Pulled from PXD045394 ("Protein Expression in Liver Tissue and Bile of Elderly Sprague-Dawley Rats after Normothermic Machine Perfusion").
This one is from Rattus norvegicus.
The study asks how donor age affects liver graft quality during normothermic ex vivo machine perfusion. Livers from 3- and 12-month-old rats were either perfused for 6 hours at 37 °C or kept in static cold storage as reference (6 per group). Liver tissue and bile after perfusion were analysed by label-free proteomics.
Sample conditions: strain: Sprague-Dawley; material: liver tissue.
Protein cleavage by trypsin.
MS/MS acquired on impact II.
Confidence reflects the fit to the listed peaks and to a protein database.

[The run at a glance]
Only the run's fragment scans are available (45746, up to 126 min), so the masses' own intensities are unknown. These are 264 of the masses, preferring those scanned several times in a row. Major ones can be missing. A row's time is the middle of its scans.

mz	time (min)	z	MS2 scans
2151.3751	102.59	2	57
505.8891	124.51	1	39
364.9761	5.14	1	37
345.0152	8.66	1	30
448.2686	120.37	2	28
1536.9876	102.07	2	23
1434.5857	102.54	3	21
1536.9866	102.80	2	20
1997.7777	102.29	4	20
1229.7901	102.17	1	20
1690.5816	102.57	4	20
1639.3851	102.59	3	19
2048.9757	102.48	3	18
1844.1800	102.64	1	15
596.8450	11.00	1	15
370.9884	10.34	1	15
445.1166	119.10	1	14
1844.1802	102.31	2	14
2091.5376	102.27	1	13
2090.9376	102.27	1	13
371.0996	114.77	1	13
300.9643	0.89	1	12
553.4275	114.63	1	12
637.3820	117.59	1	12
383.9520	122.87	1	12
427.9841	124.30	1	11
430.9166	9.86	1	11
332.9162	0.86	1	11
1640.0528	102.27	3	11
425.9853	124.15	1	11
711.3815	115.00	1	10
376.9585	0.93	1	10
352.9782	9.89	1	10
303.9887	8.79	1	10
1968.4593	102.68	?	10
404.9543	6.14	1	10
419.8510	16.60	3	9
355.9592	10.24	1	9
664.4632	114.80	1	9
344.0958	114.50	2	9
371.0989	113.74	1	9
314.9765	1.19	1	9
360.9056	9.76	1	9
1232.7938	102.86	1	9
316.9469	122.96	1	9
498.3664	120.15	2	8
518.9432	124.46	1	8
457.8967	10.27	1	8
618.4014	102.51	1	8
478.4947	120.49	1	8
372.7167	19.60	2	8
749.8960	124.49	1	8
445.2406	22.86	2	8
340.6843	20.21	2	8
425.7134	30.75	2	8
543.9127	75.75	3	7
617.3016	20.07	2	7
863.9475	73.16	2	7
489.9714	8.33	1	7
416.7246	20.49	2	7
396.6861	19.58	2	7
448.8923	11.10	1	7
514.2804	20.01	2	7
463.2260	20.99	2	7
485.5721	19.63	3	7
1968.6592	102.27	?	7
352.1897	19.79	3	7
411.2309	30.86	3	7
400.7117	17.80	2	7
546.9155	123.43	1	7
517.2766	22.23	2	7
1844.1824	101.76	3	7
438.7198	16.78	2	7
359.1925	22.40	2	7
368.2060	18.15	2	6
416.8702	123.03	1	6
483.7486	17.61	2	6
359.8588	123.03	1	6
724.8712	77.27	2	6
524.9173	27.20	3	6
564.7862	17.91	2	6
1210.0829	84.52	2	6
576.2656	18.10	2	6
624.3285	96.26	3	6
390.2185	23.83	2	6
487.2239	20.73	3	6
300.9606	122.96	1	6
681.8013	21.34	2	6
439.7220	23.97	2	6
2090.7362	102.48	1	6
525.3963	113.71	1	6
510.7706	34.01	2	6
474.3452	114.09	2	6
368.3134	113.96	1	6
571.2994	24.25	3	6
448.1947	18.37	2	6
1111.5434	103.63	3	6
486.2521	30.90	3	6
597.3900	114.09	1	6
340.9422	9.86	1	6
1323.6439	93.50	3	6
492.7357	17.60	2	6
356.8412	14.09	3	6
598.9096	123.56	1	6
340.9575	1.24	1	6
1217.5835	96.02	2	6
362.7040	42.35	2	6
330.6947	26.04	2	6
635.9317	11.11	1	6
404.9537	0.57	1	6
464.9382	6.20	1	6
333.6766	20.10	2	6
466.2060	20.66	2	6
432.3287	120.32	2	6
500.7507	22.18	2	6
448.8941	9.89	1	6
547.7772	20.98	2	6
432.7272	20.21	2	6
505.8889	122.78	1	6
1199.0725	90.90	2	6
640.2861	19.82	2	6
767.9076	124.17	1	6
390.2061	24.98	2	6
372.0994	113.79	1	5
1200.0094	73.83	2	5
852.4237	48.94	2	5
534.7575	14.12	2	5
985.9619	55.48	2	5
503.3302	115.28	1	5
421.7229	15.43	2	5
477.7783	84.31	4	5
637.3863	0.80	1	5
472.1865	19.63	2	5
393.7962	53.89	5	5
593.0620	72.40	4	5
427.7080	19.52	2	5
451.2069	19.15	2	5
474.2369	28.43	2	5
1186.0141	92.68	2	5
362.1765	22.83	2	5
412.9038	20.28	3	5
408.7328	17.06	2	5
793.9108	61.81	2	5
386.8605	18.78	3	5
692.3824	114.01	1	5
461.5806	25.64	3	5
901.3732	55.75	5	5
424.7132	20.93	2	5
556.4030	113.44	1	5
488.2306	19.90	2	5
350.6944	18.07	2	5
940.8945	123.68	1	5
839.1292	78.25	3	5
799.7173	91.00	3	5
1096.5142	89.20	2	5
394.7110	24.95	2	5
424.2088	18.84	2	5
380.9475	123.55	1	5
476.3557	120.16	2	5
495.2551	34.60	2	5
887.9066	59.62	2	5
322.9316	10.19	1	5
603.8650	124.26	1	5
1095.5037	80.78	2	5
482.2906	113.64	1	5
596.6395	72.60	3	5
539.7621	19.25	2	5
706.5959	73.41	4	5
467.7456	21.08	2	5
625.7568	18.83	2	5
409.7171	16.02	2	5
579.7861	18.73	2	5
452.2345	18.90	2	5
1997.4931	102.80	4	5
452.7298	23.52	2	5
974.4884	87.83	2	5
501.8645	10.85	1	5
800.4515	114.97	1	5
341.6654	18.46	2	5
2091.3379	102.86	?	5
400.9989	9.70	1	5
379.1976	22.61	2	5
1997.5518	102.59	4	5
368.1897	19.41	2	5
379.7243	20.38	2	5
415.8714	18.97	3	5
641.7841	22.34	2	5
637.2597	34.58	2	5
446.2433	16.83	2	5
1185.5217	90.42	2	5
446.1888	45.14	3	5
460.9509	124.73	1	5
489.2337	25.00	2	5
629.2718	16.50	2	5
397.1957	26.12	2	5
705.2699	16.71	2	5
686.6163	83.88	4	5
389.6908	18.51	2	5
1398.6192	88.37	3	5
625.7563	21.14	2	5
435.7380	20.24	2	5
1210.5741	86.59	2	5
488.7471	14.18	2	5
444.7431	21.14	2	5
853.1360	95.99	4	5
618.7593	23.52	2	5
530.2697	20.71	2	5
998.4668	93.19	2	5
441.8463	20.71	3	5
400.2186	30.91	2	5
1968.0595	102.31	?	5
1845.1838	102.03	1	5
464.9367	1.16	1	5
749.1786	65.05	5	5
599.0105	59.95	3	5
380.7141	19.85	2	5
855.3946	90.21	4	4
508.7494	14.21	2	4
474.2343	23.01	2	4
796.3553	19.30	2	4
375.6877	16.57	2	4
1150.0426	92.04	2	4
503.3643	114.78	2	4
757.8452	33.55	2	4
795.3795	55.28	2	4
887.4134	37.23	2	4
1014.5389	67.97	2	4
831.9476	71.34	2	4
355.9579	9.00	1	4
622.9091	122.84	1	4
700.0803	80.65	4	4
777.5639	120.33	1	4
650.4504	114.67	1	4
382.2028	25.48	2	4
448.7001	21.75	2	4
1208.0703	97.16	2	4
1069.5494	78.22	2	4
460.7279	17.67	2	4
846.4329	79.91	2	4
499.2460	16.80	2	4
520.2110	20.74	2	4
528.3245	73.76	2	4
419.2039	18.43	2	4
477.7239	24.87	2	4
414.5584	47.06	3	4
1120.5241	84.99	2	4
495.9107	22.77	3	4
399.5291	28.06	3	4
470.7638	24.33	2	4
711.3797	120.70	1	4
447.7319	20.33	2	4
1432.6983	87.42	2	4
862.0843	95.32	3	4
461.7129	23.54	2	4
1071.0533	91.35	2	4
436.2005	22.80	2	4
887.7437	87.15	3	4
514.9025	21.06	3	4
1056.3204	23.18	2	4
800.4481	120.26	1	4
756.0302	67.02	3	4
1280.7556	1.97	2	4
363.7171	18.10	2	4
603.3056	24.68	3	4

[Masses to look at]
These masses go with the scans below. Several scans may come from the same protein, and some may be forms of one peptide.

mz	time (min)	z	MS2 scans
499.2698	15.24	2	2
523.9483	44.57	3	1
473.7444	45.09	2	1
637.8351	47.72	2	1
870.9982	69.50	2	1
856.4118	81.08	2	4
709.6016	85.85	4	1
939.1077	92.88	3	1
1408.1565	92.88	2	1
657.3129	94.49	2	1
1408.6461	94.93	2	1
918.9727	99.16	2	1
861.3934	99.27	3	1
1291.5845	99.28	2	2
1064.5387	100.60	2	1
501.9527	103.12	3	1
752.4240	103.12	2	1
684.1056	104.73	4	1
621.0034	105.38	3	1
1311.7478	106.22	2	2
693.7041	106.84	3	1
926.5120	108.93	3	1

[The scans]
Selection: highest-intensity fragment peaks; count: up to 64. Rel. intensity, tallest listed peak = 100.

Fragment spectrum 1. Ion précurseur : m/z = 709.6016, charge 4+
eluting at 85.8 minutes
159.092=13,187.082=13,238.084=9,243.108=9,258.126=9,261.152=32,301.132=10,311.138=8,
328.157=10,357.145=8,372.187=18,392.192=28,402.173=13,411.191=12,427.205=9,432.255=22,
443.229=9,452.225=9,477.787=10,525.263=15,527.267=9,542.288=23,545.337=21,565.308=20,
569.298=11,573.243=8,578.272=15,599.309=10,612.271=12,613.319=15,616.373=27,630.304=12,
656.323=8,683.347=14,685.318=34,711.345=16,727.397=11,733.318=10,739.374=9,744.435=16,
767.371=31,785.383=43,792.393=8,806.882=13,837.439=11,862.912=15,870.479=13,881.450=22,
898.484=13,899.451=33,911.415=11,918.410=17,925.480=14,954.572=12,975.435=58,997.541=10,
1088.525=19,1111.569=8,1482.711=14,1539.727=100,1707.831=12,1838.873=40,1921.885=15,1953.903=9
Plausible peptides:
- VGNTGLWGLVNNAGISGHLGPNEWMNK, probability 0.99
Peaks accounted for:
159.092 → immonium W
243.108 → int NAG
261.152 → y2+
372.187 → b4+
392.192 → y3+
402.173 → y6-H2O++
411.191 → y6++
525.263 → b6-NH3+
542.288 → b6+
578.272 → y4+
685.318 → y12++
711.345 → b7-NH3+
767.371 → b8-H2O+
785.383 → b8+
862.912 → y16++
870.479 → a9+
881.450 → b9-NH3+
898.484 → b9+
911.415 → y17-NH3++
918.410 → y7+
975.435 → y8+
997.541 → b10+
1088.525 → y9+
1111.569 → b11+
1482.711 → y13+
1539.727 → y14+
1838.873 → y17+

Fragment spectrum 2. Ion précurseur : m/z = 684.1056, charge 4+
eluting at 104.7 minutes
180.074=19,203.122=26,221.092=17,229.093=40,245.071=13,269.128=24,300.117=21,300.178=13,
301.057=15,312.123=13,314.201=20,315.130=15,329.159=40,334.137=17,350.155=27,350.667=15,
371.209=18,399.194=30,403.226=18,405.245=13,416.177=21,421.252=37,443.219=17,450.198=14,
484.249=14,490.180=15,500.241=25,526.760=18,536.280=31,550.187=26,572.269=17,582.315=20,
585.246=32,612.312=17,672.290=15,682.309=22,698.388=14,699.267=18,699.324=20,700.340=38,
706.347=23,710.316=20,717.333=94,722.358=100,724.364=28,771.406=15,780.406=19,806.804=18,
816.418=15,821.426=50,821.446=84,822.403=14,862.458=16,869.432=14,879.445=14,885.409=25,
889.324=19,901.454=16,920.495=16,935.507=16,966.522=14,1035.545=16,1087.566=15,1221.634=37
Plausible peptides:
- QDATSTIVSIANNVVGQTLVWDFVR, probability 0.90
Peaks accounted for:
315.130 → b3+
399.194 → int ANNV
416.177 → b4+
421.252 → y3+
536.280 → y4+
582.315 → y9++
699.324 → b7-H2O+
717.333 → b7+
722.358 → y5+
816.418 → b8+
821.426 → y6+
1035.545 → y8+
1087.566 → b11+

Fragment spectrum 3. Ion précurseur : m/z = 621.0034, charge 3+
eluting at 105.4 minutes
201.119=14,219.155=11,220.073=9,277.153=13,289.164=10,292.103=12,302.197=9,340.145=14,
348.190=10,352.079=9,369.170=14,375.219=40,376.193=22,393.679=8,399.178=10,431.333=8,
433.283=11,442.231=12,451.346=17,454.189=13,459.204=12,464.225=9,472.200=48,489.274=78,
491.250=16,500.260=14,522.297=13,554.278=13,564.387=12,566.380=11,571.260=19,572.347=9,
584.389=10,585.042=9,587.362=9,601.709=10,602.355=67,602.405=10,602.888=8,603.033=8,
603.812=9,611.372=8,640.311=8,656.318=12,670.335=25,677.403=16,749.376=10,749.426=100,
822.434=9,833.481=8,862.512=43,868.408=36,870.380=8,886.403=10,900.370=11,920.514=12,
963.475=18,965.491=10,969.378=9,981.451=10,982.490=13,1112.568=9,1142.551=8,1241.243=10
Plausible peptides:
- EVENVVDTILFLLSNR, probability 0.99
Peaks accounted for:
201.119 → a2+
289.164 → y2+
340.145 → b3-H2O+
375.219 → y6++
376.193 → y3+
454.189 → b4-H2O+
472.200 → b4+
489.274 → y4+
571.260 → b5+
602.355 → y5+
670.335 → b6+
749.426 → y6+
862.512 → y7+
868.408 → b8-H2O+
886.403 → b8+
982.490 → b9-NH3+
1112.568 → b10+

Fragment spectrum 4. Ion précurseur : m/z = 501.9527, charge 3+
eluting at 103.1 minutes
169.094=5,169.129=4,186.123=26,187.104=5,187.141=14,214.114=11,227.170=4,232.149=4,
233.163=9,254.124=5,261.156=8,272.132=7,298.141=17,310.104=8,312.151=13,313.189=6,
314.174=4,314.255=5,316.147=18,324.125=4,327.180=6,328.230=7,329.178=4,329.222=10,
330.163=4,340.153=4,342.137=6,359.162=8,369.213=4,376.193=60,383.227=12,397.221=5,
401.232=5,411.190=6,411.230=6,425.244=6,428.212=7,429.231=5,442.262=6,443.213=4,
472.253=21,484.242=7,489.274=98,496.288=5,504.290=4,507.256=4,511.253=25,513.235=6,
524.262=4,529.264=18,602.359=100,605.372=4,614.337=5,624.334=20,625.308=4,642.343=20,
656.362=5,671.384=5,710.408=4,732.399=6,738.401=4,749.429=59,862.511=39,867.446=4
Relative to scan 3, this peptide measures about 357.15 Da lighter. Recurring here: that scan's y3+, y4+, y5+, y6+ and y7+. Shifted by that mass: scan 3's b6+ to 313.189 (b3+ here), b8+ to 529.264 (b5+ here).
Plausible peptides:
- NVVDTILFLLSNR, probability 0.99
Peaks accounted for:
186.123 → a2+
272.132 → y2-NH3+
298.141 → int VDT-H2O
313.189 → b3+
316.147 → int VDT
330.163 → int DTI
359.162 → y3-NH3+
376.193 → y3+
411.190 → b4-NH3+
428.212 → b4+
429.231 → int VDTI
472.253 → y4-NH3+
489.274 → y4+
511.253 → b5-H2O+
529.264 → b5+
602.359 → y5+
624.334 → b6-H2O+
625.308 → b6-NH3+
642.343 → b6+
732.399 → y6-NH3+
738.401 → b7-NH3+
749.429 → y6+
862.511 → y7+

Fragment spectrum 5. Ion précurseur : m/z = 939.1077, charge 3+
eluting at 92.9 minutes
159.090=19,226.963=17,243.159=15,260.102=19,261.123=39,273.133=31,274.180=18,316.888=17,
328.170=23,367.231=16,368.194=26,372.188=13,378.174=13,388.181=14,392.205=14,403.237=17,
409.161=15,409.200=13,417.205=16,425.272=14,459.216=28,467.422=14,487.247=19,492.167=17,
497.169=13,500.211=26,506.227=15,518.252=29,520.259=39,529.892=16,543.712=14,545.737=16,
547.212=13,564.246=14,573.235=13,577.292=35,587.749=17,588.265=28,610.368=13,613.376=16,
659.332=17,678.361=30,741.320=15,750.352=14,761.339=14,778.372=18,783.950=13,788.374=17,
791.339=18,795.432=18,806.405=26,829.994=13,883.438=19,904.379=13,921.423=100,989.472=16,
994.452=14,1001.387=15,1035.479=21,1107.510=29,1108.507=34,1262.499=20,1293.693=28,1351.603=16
Plausible peptides:
- TDVTNGVTLSSNFQMLWDQTSSEVR, probability 0.90
Peaks accounted for:
159.090 → immonium W
372.188 → int VTNG
403.237 → y3+
417.205 → b4+
520.259 → int FQML
545.737 → y9-NH3++
577.292 → y5+
588.265 → b6+
788.374 → b8+
806.405 → y7+
883.438 → b9-H2O+
921.423 → y8+
1107.510 → y9+
1108.507 → y9+ M+1

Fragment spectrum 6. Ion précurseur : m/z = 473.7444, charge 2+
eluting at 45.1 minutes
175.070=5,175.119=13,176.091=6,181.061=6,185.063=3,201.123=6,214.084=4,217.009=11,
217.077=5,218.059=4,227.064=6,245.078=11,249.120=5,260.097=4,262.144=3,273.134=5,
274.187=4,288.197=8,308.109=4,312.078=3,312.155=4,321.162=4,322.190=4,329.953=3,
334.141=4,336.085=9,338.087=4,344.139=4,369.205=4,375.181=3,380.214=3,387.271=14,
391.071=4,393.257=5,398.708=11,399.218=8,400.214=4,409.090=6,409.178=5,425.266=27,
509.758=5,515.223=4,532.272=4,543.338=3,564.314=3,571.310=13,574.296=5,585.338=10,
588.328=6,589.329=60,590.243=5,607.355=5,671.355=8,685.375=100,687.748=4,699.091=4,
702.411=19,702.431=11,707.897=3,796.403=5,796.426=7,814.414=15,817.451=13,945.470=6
Plausible peptides:
- EDLDSLVR, probability 0.99
Peaks accounted for:
175.119 → y1+
201.123 → int SL
227.064 → b2-H2O+
245.078 → b2+
274.187 → y2+
387.271 → y3+
400.214 → y7-H2O++
589.329 → y5+
702.411 → y6+

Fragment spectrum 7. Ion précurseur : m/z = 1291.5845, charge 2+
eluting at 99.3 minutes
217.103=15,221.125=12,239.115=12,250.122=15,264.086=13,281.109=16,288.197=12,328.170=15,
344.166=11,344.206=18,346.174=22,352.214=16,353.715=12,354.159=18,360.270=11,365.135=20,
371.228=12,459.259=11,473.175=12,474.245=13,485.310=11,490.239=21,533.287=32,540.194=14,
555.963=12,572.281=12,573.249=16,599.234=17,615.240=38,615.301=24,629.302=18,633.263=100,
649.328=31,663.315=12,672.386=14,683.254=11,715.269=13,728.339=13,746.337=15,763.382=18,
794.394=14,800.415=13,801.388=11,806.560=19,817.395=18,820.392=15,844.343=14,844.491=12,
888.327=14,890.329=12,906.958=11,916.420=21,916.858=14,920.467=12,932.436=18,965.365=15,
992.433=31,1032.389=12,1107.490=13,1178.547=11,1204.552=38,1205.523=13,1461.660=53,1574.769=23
Plausible peptides:
- MMPSWFDIIGLSPDSQEDESGIK, probability 0.75
Peaks accounted for:
533.287 → y5+
615.240 → b5-H2O+
633.263 → b5+
1107.490 → y10+
1178.547 → b10+
1204.552 → y11+
1461.660 → y14+
1574.769 → y15+

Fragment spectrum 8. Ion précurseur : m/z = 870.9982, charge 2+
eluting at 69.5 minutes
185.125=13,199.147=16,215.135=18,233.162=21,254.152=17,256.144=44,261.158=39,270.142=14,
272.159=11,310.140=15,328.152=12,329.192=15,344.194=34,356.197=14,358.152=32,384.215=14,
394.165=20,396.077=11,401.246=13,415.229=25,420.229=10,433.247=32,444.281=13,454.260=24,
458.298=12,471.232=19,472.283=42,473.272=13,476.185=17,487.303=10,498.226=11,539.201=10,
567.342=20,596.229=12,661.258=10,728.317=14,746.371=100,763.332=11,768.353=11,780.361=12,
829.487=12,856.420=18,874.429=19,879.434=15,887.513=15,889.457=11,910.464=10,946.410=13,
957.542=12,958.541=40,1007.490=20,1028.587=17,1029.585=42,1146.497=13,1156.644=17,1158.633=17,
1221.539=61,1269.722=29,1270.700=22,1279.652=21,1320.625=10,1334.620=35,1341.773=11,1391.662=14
Plausible peptides:
- STVLALQAAGAQVVAVSR, probability 0.90
Peaks accounted for:
270.142 → b3-H2O+
344.194 → y3-NH3+
401.246 → b4+
415.229 → y4-NH3+
444.281 → a5+
454.260 → b5-H2O+
472.283 → b5+
567.342 → b6-H2O+
829.487 → y8+
957.542 → y10+
1028.587 → y11+
1156.644 → y12+
1269.722 → y13+

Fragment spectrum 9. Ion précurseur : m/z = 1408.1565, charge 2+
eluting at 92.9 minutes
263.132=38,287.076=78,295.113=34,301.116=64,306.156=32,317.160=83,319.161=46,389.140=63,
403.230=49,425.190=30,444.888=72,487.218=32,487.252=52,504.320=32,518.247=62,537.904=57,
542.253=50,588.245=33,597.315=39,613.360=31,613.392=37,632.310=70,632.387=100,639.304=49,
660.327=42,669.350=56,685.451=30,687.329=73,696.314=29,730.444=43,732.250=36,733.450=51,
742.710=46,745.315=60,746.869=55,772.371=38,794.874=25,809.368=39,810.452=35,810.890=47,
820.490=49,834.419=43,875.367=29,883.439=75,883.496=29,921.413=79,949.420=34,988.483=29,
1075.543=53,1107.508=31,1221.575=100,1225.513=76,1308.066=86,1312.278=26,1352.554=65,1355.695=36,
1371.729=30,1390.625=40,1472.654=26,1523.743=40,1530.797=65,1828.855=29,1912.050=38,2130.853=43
Same neutral mass as scan 5, at another charge and at about the same time. Recurring here: that scan's y3+, y8+ and y9+.
Plausible peptides:
- TDVTNGVTLSSNFQMLWDQTSSEVR, probability 0.90
Peaks accounted for:
403.230 → y3+
660.327 → y6-H2O+
687.329 → b7+
883.439 → b9-H2O+
921.413 → y8+
949.420 → y16-NH3++
988.483 → b10+
1075.543 → b11+
1107.508 → y9+

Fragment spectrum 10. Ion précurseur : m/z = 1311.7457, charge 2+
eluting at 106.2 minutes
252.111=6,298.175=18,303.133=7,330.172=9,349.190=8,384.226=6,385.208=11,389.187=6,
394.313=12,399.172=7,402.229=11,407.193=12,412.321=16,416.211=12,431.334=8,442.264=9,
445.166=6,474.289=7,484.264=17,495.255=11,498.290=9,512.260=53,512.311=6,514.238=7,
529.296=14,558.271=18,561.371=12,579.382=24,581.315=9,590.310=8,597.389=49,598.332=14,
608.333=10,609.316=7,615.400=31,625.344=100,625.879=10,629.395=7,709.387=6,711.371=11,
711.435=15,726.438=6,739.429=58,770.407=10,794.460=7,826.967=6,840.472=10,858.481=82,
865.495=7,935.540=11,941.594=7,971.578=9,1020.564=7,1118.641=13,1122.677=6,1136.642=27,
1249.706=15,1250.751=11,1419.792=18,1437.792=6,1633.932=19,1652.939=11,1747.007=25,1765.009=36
Plausible peptides:
- HNFILPTLTVLSTLTLPLSSQLIT, probability 0.90
Peaks accounted for:
252.111 → b2+
298.175 → int PLS
385.208 → int PLSS
399.172 → b3+
416.211 → int LSSQ
442.264 → int SQLI
474.289 → y4+
484.264 → a4+
512.260 → b4+
625.344 → b5+
840.472 → y8-H2O+
858.481 → y8+
971.578 → y9+
1020.564 → b9-NH3+
1118.641 → b10-H2O+
1136.642 → b10+
1249.706 → b11+
1419.792 → b13-H2O+
1437.792 → b13+
1633.932 → b15-H2O+
1747.007 → b16-H2O+
1765.009 → b16+

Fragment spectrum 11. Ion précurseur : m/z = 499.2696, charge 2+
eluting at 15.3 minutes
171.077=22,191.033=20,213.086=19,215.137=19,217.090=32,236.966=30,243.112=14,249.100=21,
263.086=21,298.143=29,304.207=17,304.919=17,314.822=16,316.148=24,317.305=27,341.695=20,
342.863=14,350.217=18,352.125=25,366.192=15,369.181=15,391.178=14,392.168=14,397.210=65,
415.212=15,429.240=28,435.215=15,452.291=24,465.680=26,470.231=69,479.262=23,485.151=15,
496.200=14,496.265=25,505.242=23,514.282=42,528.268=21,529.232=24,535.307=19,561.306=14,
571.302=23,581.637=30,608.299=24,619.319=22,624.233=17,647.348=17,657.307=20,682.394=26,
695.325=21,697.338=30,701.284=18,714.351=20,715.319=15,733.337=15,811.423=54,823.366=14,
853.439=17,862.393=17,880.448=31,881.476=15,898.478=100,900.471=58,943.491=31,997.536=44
Plausible peptides:
- VSEGPVGPQK, probability 0.95
Peaks accounted for:
298.143 → b3-H2O+
316.148 → b3+
341.695 → y7++
397.210 → y8-H2O++
429.240 → y4+
470.231 → b5+
479.262 → int PVGPQ
608.299 → b7-H2O+
682.394 → y7+
811.423 → y8+
880.448 → y9-H2O+
898.478 → y9+

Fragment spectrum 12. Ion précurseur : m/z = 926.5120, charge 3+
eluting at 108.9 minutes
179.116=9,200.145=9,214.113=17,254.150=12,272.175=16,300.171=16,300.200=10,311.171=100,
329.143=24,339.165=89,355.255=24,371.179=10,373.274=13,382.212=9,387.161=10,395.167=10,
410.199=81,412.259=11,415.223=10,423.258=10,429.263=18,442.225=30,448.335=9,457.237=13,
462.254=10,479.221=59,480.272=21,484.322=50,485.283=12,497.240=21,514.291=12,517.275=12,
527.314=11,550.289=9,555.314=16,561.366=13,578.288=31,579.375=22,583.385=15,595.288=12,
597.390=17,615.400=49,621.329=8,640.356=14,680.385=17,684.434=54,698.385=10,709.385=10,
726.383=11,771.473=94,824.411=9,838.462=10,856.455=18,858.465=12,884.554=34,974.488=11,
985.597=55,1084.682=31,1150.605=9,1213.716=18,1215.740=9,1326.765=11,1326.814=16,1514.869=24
Plausible peptides:
- [-17.0265]-QNIASVLDVNLLGMIEVTLSTVPLVR, probability 0.99
Peaks accounted for:
311.171 → a3+
329.143 → int DVN
339.165 → b3+
410.199 → b4+
442.225 → int LDVN
479.221 → b5-H2O+
484.322 → y4+
497.240 → b5+
578.288 → b6-H2O+
583.385 → y5+
684.434 → y6+
709.385 → b7+
771.473 → y7+
824.411 → b8+
884.554 → y8+
985.597 → y9+
1084.682 → y10+
1150.605 → b11+
1213.716 → y11+
1326.814 → y12+
1514.869 → y14+

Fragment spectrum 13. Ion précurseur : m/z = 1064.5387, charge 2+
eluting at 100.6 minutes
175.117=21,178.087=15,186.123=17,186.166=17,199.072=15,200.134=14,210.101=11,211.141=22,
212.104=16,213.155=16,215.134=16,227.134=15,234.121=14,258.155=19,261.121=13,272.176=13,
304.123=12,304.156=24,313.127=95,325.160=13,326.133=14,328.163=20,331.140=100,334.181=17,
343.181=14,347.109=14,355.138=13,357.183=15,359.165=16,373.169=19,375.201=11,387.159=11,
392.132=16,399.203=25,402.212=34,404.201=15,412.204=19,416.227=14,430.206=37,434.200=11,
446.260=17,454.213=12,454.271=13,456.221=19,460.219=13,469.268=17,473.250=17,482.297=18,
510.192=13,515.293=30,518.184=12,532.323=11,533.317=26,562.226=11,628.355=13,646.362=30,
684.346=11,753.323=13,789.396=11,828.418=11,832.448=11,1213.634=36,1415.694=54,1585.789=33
Plausible peptides:
- GSWVLGLSDGSYLFNPIFR, probability 0.90
Peaks accounted for:
175.117 → y1+
313.127 → b3-H2O+
331.140 → b3+
373.169 → int GLSD
375.201 → int LFN
402.212 → a4+
412.204 → b4-H2O+
430.206 → b4+
515.293 → y4-NH3+
532.323 → y4+
646.362 → y5+
1213.634 → y10+
1415.694 → y12+
1585.789 → y14+

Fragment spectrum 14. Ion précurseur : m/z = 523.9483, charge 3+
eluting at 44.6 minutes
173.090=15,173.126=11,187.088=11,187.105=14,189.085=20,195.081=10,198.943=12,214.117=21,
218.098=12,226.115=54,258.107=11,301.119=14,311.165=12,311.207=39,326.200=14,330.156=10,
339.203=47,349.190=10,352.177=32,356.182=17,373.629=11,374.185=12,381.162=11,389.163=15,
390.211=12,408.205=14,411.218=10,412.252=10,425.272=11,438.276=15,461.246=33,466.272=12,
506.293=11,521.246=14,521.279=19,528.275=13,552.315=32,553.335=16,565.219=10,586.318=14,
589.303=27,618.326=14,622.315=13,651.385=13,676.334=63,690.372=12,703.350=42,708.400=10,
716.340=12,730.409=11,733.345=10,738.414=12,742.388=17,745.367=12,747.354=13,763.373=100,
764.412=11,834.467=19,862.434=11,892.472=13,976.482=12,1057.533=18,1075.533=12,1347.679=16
Plausible peptides:
- GVPGAIVNVSSQASQR, probability 0.99
Peaks accounted for:
330.156 → y6-NH3++
339.203 → int PGAI
390.211 → y3+
461.246 → y4+
552.315 → int PGAIVN
589.303 → y5+
676.334 → y6+
708.400 → b8+
745.367 → y7-H2O+
763.373 → y7+
862.434 → y8+
976.482 → y9+
1057.533 → y10-H2O+
1075.533 → y10+

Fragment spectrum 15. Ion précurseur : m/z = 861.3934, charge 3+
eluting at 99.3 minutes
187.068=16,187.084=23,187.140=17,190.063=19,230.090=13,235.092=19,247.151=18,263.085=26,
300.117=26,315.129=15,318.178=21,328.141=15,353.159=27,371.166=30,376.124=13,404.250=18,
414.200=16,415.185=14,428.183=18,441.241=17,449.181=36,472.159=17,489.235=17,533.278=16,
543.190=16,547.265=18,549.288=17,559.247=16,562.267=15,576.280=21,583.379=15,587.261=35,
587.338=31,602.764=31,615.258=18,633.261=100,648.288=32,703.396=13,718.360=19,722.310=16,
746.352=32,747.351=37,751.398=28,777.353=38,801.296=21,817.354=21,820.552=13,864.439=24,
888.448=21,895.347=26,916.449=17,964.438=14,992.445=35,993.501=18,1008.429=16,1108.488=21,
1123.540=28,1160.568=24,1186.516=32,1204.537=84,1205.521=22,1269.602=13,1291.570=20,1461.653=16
Plausible peptides:
- MMPSWFDIIGLSPDSQEDESGIK, probability 0.90
Peaks accounted for:
235.092 → a2+
263.085 → b2+
300.117 → int SPD
404.250 → y4+
449.181 → int WFD
562.267 → int WFDI
602.764 → y11++
633.261 → b5+
746.352 → int PSWFDI
777.353 → y7+
895.347 → b7+
992.445 → y9+
1008.429 → b8+
1160.568 → y21++
1186.516 → y11-H2O+
1204.537 → y11+
1291.570 → y12+
1461.653 → y14+

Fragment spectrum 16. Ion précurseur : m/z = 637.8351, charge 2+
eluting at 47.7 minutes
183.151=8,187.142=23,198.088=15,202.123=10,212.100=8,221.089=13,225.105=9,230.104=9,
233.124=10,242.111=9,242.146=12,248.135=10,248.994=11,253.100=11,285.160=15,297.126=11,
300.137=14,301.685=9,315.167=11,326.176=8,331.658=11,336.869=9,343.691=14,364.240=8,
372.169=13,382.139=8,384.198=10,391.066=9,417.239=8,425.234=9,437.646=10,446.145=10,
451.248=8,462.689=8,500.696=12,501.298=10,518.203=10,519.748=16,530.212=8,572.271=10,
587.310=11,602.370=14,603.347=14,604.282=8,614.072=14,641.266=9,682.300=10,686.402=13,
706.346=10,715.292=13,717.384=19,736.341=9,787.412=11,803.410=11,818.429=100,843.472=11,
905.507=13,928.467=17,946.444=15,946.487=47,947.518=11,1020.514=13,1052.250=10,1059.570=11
Plausible peptides:
- NTLQTDLSNIR, probability 0.99
Peaks accounted for:
198.088 → b2-H2O+
301.685 → y5++
315.167 → int LSN
717.384 → y6+
818.429 → y7+
946.487 → y8+
1059.570 → y9+

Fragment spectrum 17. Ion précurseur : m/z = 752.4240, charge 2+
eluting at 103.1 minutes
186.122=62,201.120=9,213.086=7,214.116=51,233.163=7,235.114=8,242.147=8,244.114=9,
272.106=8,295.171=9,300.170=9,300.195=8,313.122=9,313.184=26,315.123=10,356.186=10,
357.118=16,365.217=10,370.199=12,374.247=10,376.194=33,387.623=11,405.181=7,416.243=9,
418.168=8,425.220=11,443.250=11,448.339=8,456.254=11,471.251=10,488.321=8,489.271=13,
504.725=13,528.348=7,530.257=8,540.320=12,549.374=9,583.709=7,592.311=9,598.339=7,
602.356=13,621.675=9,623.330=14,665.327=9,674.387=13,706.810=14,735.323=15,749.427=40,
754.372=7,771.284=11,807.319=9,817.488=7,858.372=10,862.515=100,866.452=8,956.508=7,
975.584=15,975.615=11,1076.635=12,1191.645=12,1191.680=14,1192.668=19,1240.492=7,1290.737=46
The same neutral mass as scan 4, at another charge and at about the same time. The peaks in common include that scan's b3+, y3+, y4+, y5+, y6+ and y7+.
Plausible peptides:
- NVVDTILFLLSNR, probability 0.99
Peaks accounted for:
186.122 → a2+
201.120 → int LS
214.116 → b2+
295.171 → b3-H2O+
313.184 → b3+
376.194 → y3+
443.250 → int DTIL
489.271 → y4+
602.356 → y5+
749.427 → y6+
862.515 → y7+
975.584 → y8+
1076.635 → y9+
1191.680 → y10+
1290.737 → y11+

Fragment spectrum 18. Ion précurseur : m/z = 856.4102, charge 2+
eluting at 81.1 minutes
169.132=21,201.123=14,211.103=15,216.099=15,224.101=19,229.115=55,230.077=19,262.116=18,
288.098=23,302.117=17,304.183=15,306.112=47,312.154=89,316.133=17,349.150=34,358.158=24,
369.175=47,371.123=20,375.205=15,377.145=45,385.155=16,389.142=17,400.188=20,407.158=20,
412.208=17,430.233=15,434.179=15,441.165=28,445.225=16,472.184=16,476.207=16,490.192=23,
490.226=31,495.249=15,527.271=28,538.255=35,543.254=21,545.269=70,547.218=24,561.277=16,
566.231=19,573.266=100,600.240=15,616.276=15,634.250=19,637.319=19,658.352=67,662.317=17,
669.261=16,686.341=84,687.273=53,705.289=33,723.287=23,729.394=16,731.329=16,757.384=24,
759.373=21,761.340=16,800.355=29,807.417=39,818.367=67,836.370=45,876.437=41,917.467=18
Plausible peptides:
- SSMTTGSALPVDGGFLAT, probability 0.90
Peaks accounted for:
262.116 → int GGF
288.098 → b3-H2O+
304.183 → y3+
306.112 → b3+
312.154 → int PVD
369.175 → int PVDG
389.142 → b4-H2O+
407.158 → b4+
490.192 → b5-H2O+
547.218 → b6-H2O+
634.250 → b7-H2O+
662.317 → y7-H2O+
705.289 → b8-H2O+
723.287 → b8+
818.367 → b9-H2O+
836.370 → b9+
876.437 → y9+

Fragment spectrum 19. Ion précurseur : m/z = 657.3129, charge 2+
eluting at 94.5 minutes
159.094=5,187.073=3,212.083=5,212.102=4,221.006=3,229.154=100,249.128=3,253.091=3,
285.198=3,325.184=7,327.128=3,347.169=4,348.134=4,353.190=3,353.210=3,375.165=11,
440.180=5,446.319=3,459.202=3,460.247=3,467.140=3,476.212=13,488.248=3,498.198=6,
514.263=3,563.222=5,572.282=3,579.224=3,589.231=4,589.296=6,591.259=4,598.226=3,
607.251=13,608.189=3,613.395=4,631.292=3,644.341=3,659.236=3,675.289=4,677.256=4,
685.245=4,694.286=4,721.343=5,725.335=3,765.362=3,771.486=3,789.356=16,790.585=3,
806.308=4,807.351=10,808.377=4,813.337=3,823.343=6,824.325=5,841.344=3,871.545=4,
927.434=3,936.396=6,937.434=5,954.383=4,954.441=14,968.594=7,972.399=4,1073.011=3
Plausible peptides:
- IPNYTMSFMPI, probability 0.98
Peaks accounted for:
229.154 → y2+
325.184 → b3+
375.165 → int PNY
476.212 → int PNYT
488.248 → b4+
589.296 → b5+
607.251 → int PNYTM
694.286 → int PNYTMS
725.335 → y6+
789.356 → b7-H2O+
808.377 → y7-H2O+
954.441 → b8+

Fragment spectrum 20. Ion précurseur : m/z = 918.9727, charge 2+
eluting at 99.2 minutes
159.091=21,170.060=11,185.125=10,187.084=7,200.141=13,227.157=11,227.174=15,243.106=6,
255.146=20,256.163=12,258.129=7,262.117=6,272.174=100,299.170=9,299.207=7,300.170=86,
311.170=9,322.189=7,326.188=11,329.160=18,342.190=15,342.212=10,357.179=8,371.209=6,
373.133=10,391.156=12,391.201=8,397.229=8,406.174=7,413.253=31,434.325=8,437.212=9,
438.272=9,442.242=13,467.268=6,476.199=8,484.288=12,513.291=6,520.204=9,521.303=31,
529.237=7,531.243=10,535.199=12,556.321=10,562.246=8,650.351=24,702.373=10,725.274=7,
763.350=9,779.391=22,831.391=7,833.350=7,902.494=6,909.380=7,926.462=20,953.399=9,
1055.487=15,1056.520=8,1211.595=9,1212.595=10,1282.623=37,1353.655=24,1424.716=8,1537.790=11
Plausible peptides:
- WLLAAAGVEFEENFLK, probability 0.99
Peaks accounted for:
159.091 → immonium W
227.174 → int LL
256.163 → int LAA
262.117 → int NF
272.174 → a2+
299.170 → int AAGV
300.170 → b2+
373.133 → int EEN
413.253 → b3+
484.288 → b4+
520.204 → int FEEN
521.303 → y4+
535.199 → int EFEE
650.351 → y5+
779.391 → y6+
926.462 → y7+
1055.487 → y8+
1211.595 → y10+
1212.595 → y10+ M+1
1282.623 → y11+
1353.655 → y12+
1424.716 → y13+
1537.790 → y14+

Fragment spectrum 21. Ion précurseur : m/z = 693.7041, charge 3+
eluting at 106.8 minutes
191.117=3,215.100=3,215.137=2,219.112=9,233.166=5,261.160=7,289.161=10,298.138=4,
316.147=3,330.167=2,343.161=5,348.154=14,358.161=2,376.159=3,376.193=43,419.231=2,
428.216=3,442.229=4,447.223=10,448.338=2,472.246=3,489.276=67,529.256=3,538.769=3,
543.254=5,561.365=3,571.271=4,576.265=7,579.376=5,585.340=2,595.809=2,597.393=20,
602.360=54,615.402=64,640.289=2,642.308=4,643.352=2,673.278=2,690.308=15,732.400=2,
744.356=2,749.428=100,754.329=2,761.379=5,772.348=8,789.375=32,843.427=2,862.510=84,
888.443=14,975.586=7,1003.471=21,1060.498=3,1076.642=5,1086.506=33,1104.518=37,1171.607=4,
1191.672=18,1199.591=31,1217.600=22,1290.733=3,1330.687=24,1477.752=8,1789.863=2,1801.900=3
Relative to scan 3, the neutral mass is about 218.10 Da heavier. Shared peaks include scan 3's y2+, y3+, y4+, y5+, y6+ and y7+. Moved by the same mass: that scan's b4+ to 690.308 (b6+ here), b5+ to 789.375 (b7+ here), b6+ to 888.443 (b8+ here), b8+ to 1104.518 (b10+ here), b10+ to 1330.687 (b12+ here).
Plausible peptides:
- FAEVENVVDTILFLLSNR, probability 0.99
Peaks accounted for:
191.117 → a2+
215.100 → int VD
215.137 → int TI
219.112 → b2+
233.166 → int LF-CO
261.160 → int LF
289.161 → y2+
298.138 → int VDT-H2O
316.147 → int VDT
330.167 → int DTI
343.161 → int VEN
348.154 → b3+
358.161 → int EVE
376.193 → y3+
442.229 → int VENV
447.223 → b4+
472.246 → y4-NH3+
489.276 → y4+
576.265 → b5+
602.360 → y5+
673.278 → b6-NH3+
690.308 → b6+
732.400 → y6-NH3+
749.428 → y6+
761.379 → a7+
772.348 → b7-NH3+
789.375 → b7+
862.510 → y7+
888.443 → b8+
1003.471 → b9+
1076.642 → y9+
1086.506 → b10-H2O+
1104.518 → b10+
1191.672 → y10+
1199.591 → b11-H2O+
1217.600 → b11+
1290.733 → y11+
1330.687 → b12+
1477.752 → b13+

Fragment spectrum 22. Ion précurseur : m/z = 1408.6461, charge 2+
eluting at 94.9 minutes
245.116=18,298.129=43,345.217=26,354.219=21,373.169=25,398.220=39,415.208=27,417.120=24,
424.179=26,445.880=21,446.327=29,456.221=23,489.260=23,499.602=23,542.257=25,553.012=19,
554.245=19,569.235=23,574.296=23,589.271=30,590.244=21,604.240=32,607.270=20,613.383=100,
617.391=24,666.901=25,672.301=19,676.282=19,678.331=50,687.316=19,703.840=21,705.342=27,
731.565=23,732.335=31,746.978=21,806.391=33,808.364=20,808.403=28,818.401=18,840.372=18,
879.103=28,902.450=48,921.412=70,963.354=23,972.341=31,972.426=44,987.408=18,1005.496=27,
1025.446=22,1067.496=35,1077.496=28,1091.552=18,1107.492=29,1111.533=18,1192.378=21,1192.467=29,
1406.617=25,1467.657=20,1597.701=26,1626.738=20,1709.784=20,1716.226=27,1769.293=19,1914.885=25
Plausible peptides:
- TDVTNGVTLSSN[+0.9840]FQMLWDQTSSEVR, probability 0.25
- TDVTN[+0.9840]GVTLSSNFQMLWDQTSSEVR, probability 0.25
Too few site-determining ions to place the modification firmly.
Fragments explained for the first candidate:
678.331 → y6+
687.316 → b7+
806.391 → y7+
921.412 → y8+
1107.492 → y9+
1626.738 → y13+
1709.784 → b16+

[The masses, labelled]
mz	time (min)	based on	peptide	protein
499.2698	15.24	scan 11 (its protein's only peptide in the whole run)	VSEGPVGPQK	Nnat (rests on one peptide)
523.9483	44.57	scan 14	GVPGAIVNVSSQASQR	Dcxr
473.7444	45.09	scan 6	EDLDSLVR	Dcxr
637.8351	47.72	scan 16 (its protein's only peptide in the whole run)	NTLQTDLSNIR	Irgm (rests on one peptide)
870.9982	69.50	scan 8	STVLALQAAGAQVVAVSR	Dcxr
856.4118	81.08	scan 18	SSMTTGSALPVDGGFLAT	Dcxr
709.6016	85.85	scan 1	VGNTGLWGLVNNAGISGHLGPNEWMNK	Rdh16
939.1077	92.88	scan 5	TDVTNGVTLSSNFQMLWDQTSSEVR	Rdh16
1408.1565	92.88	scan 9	TDVTNGVTLSSNFQMLWDQTSSEVR	Rdh16
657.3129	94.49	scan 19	IPNYTMSFMPI	Cyp2a2
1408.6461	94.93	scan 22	TDVTNGVTLSSN[+0.9840]FQMLWDQTSSEVR (only a guess)	Rdh16, if the peptide is right
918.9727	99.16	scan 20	WLLAAAGVEFEENFLK	Gsta5
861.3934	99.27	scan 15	MMPSWFDIIGLSPDSQEDESGIK	Lypla1
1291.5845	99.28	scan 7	MMPSWFDIIGLSPDSQEDESGIK (uncertain)	Lypla1, if the peptide is right
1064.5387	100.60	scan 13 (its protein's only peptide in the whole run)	GSWVLGLSDGSYLFNPIFR	Trim5 (rests on one peptide)
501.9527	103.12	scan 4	NVVDTILFLLSNR	Dcxr
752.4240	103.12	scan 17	NVVDTILFLLSNR	Dcxr
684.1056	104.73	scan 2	QDATSTIVSIANNVVGQTLVWDFVR	Anpep
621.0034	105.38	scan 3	EVENVVDTILFLLSNR	Dcxr
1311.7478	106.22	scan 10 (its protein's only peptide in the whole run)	HNFILPTLTVLSTLTLPLSSQLIT	Mt-nd2 (rests on one peptide)
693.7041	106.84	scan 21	FAEVENVVDTILFLLSNR	Dcxr
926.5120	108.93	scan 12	[-17.0265]-QNIASVLDVNLLGMIEVTLSTVPLVR	Rdh16

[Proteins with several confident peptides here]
- Scans 1, 5, 9 and 12: 3 peptides of Retinol dehydrogenase 16 (Rdh16, P50170). These scans cover residues 101-153 and 211-235 of its 317 residues. Scan 22 may belong here too.
- Scans 3, 4, 6, 8, 14, 17, 18 and 21: 7 peptides of L-xylulose reductase (Dcxr, Q920P0). These scans cover residues 22-39, 42-49, 126-141 and 209-244 of its 244 residues.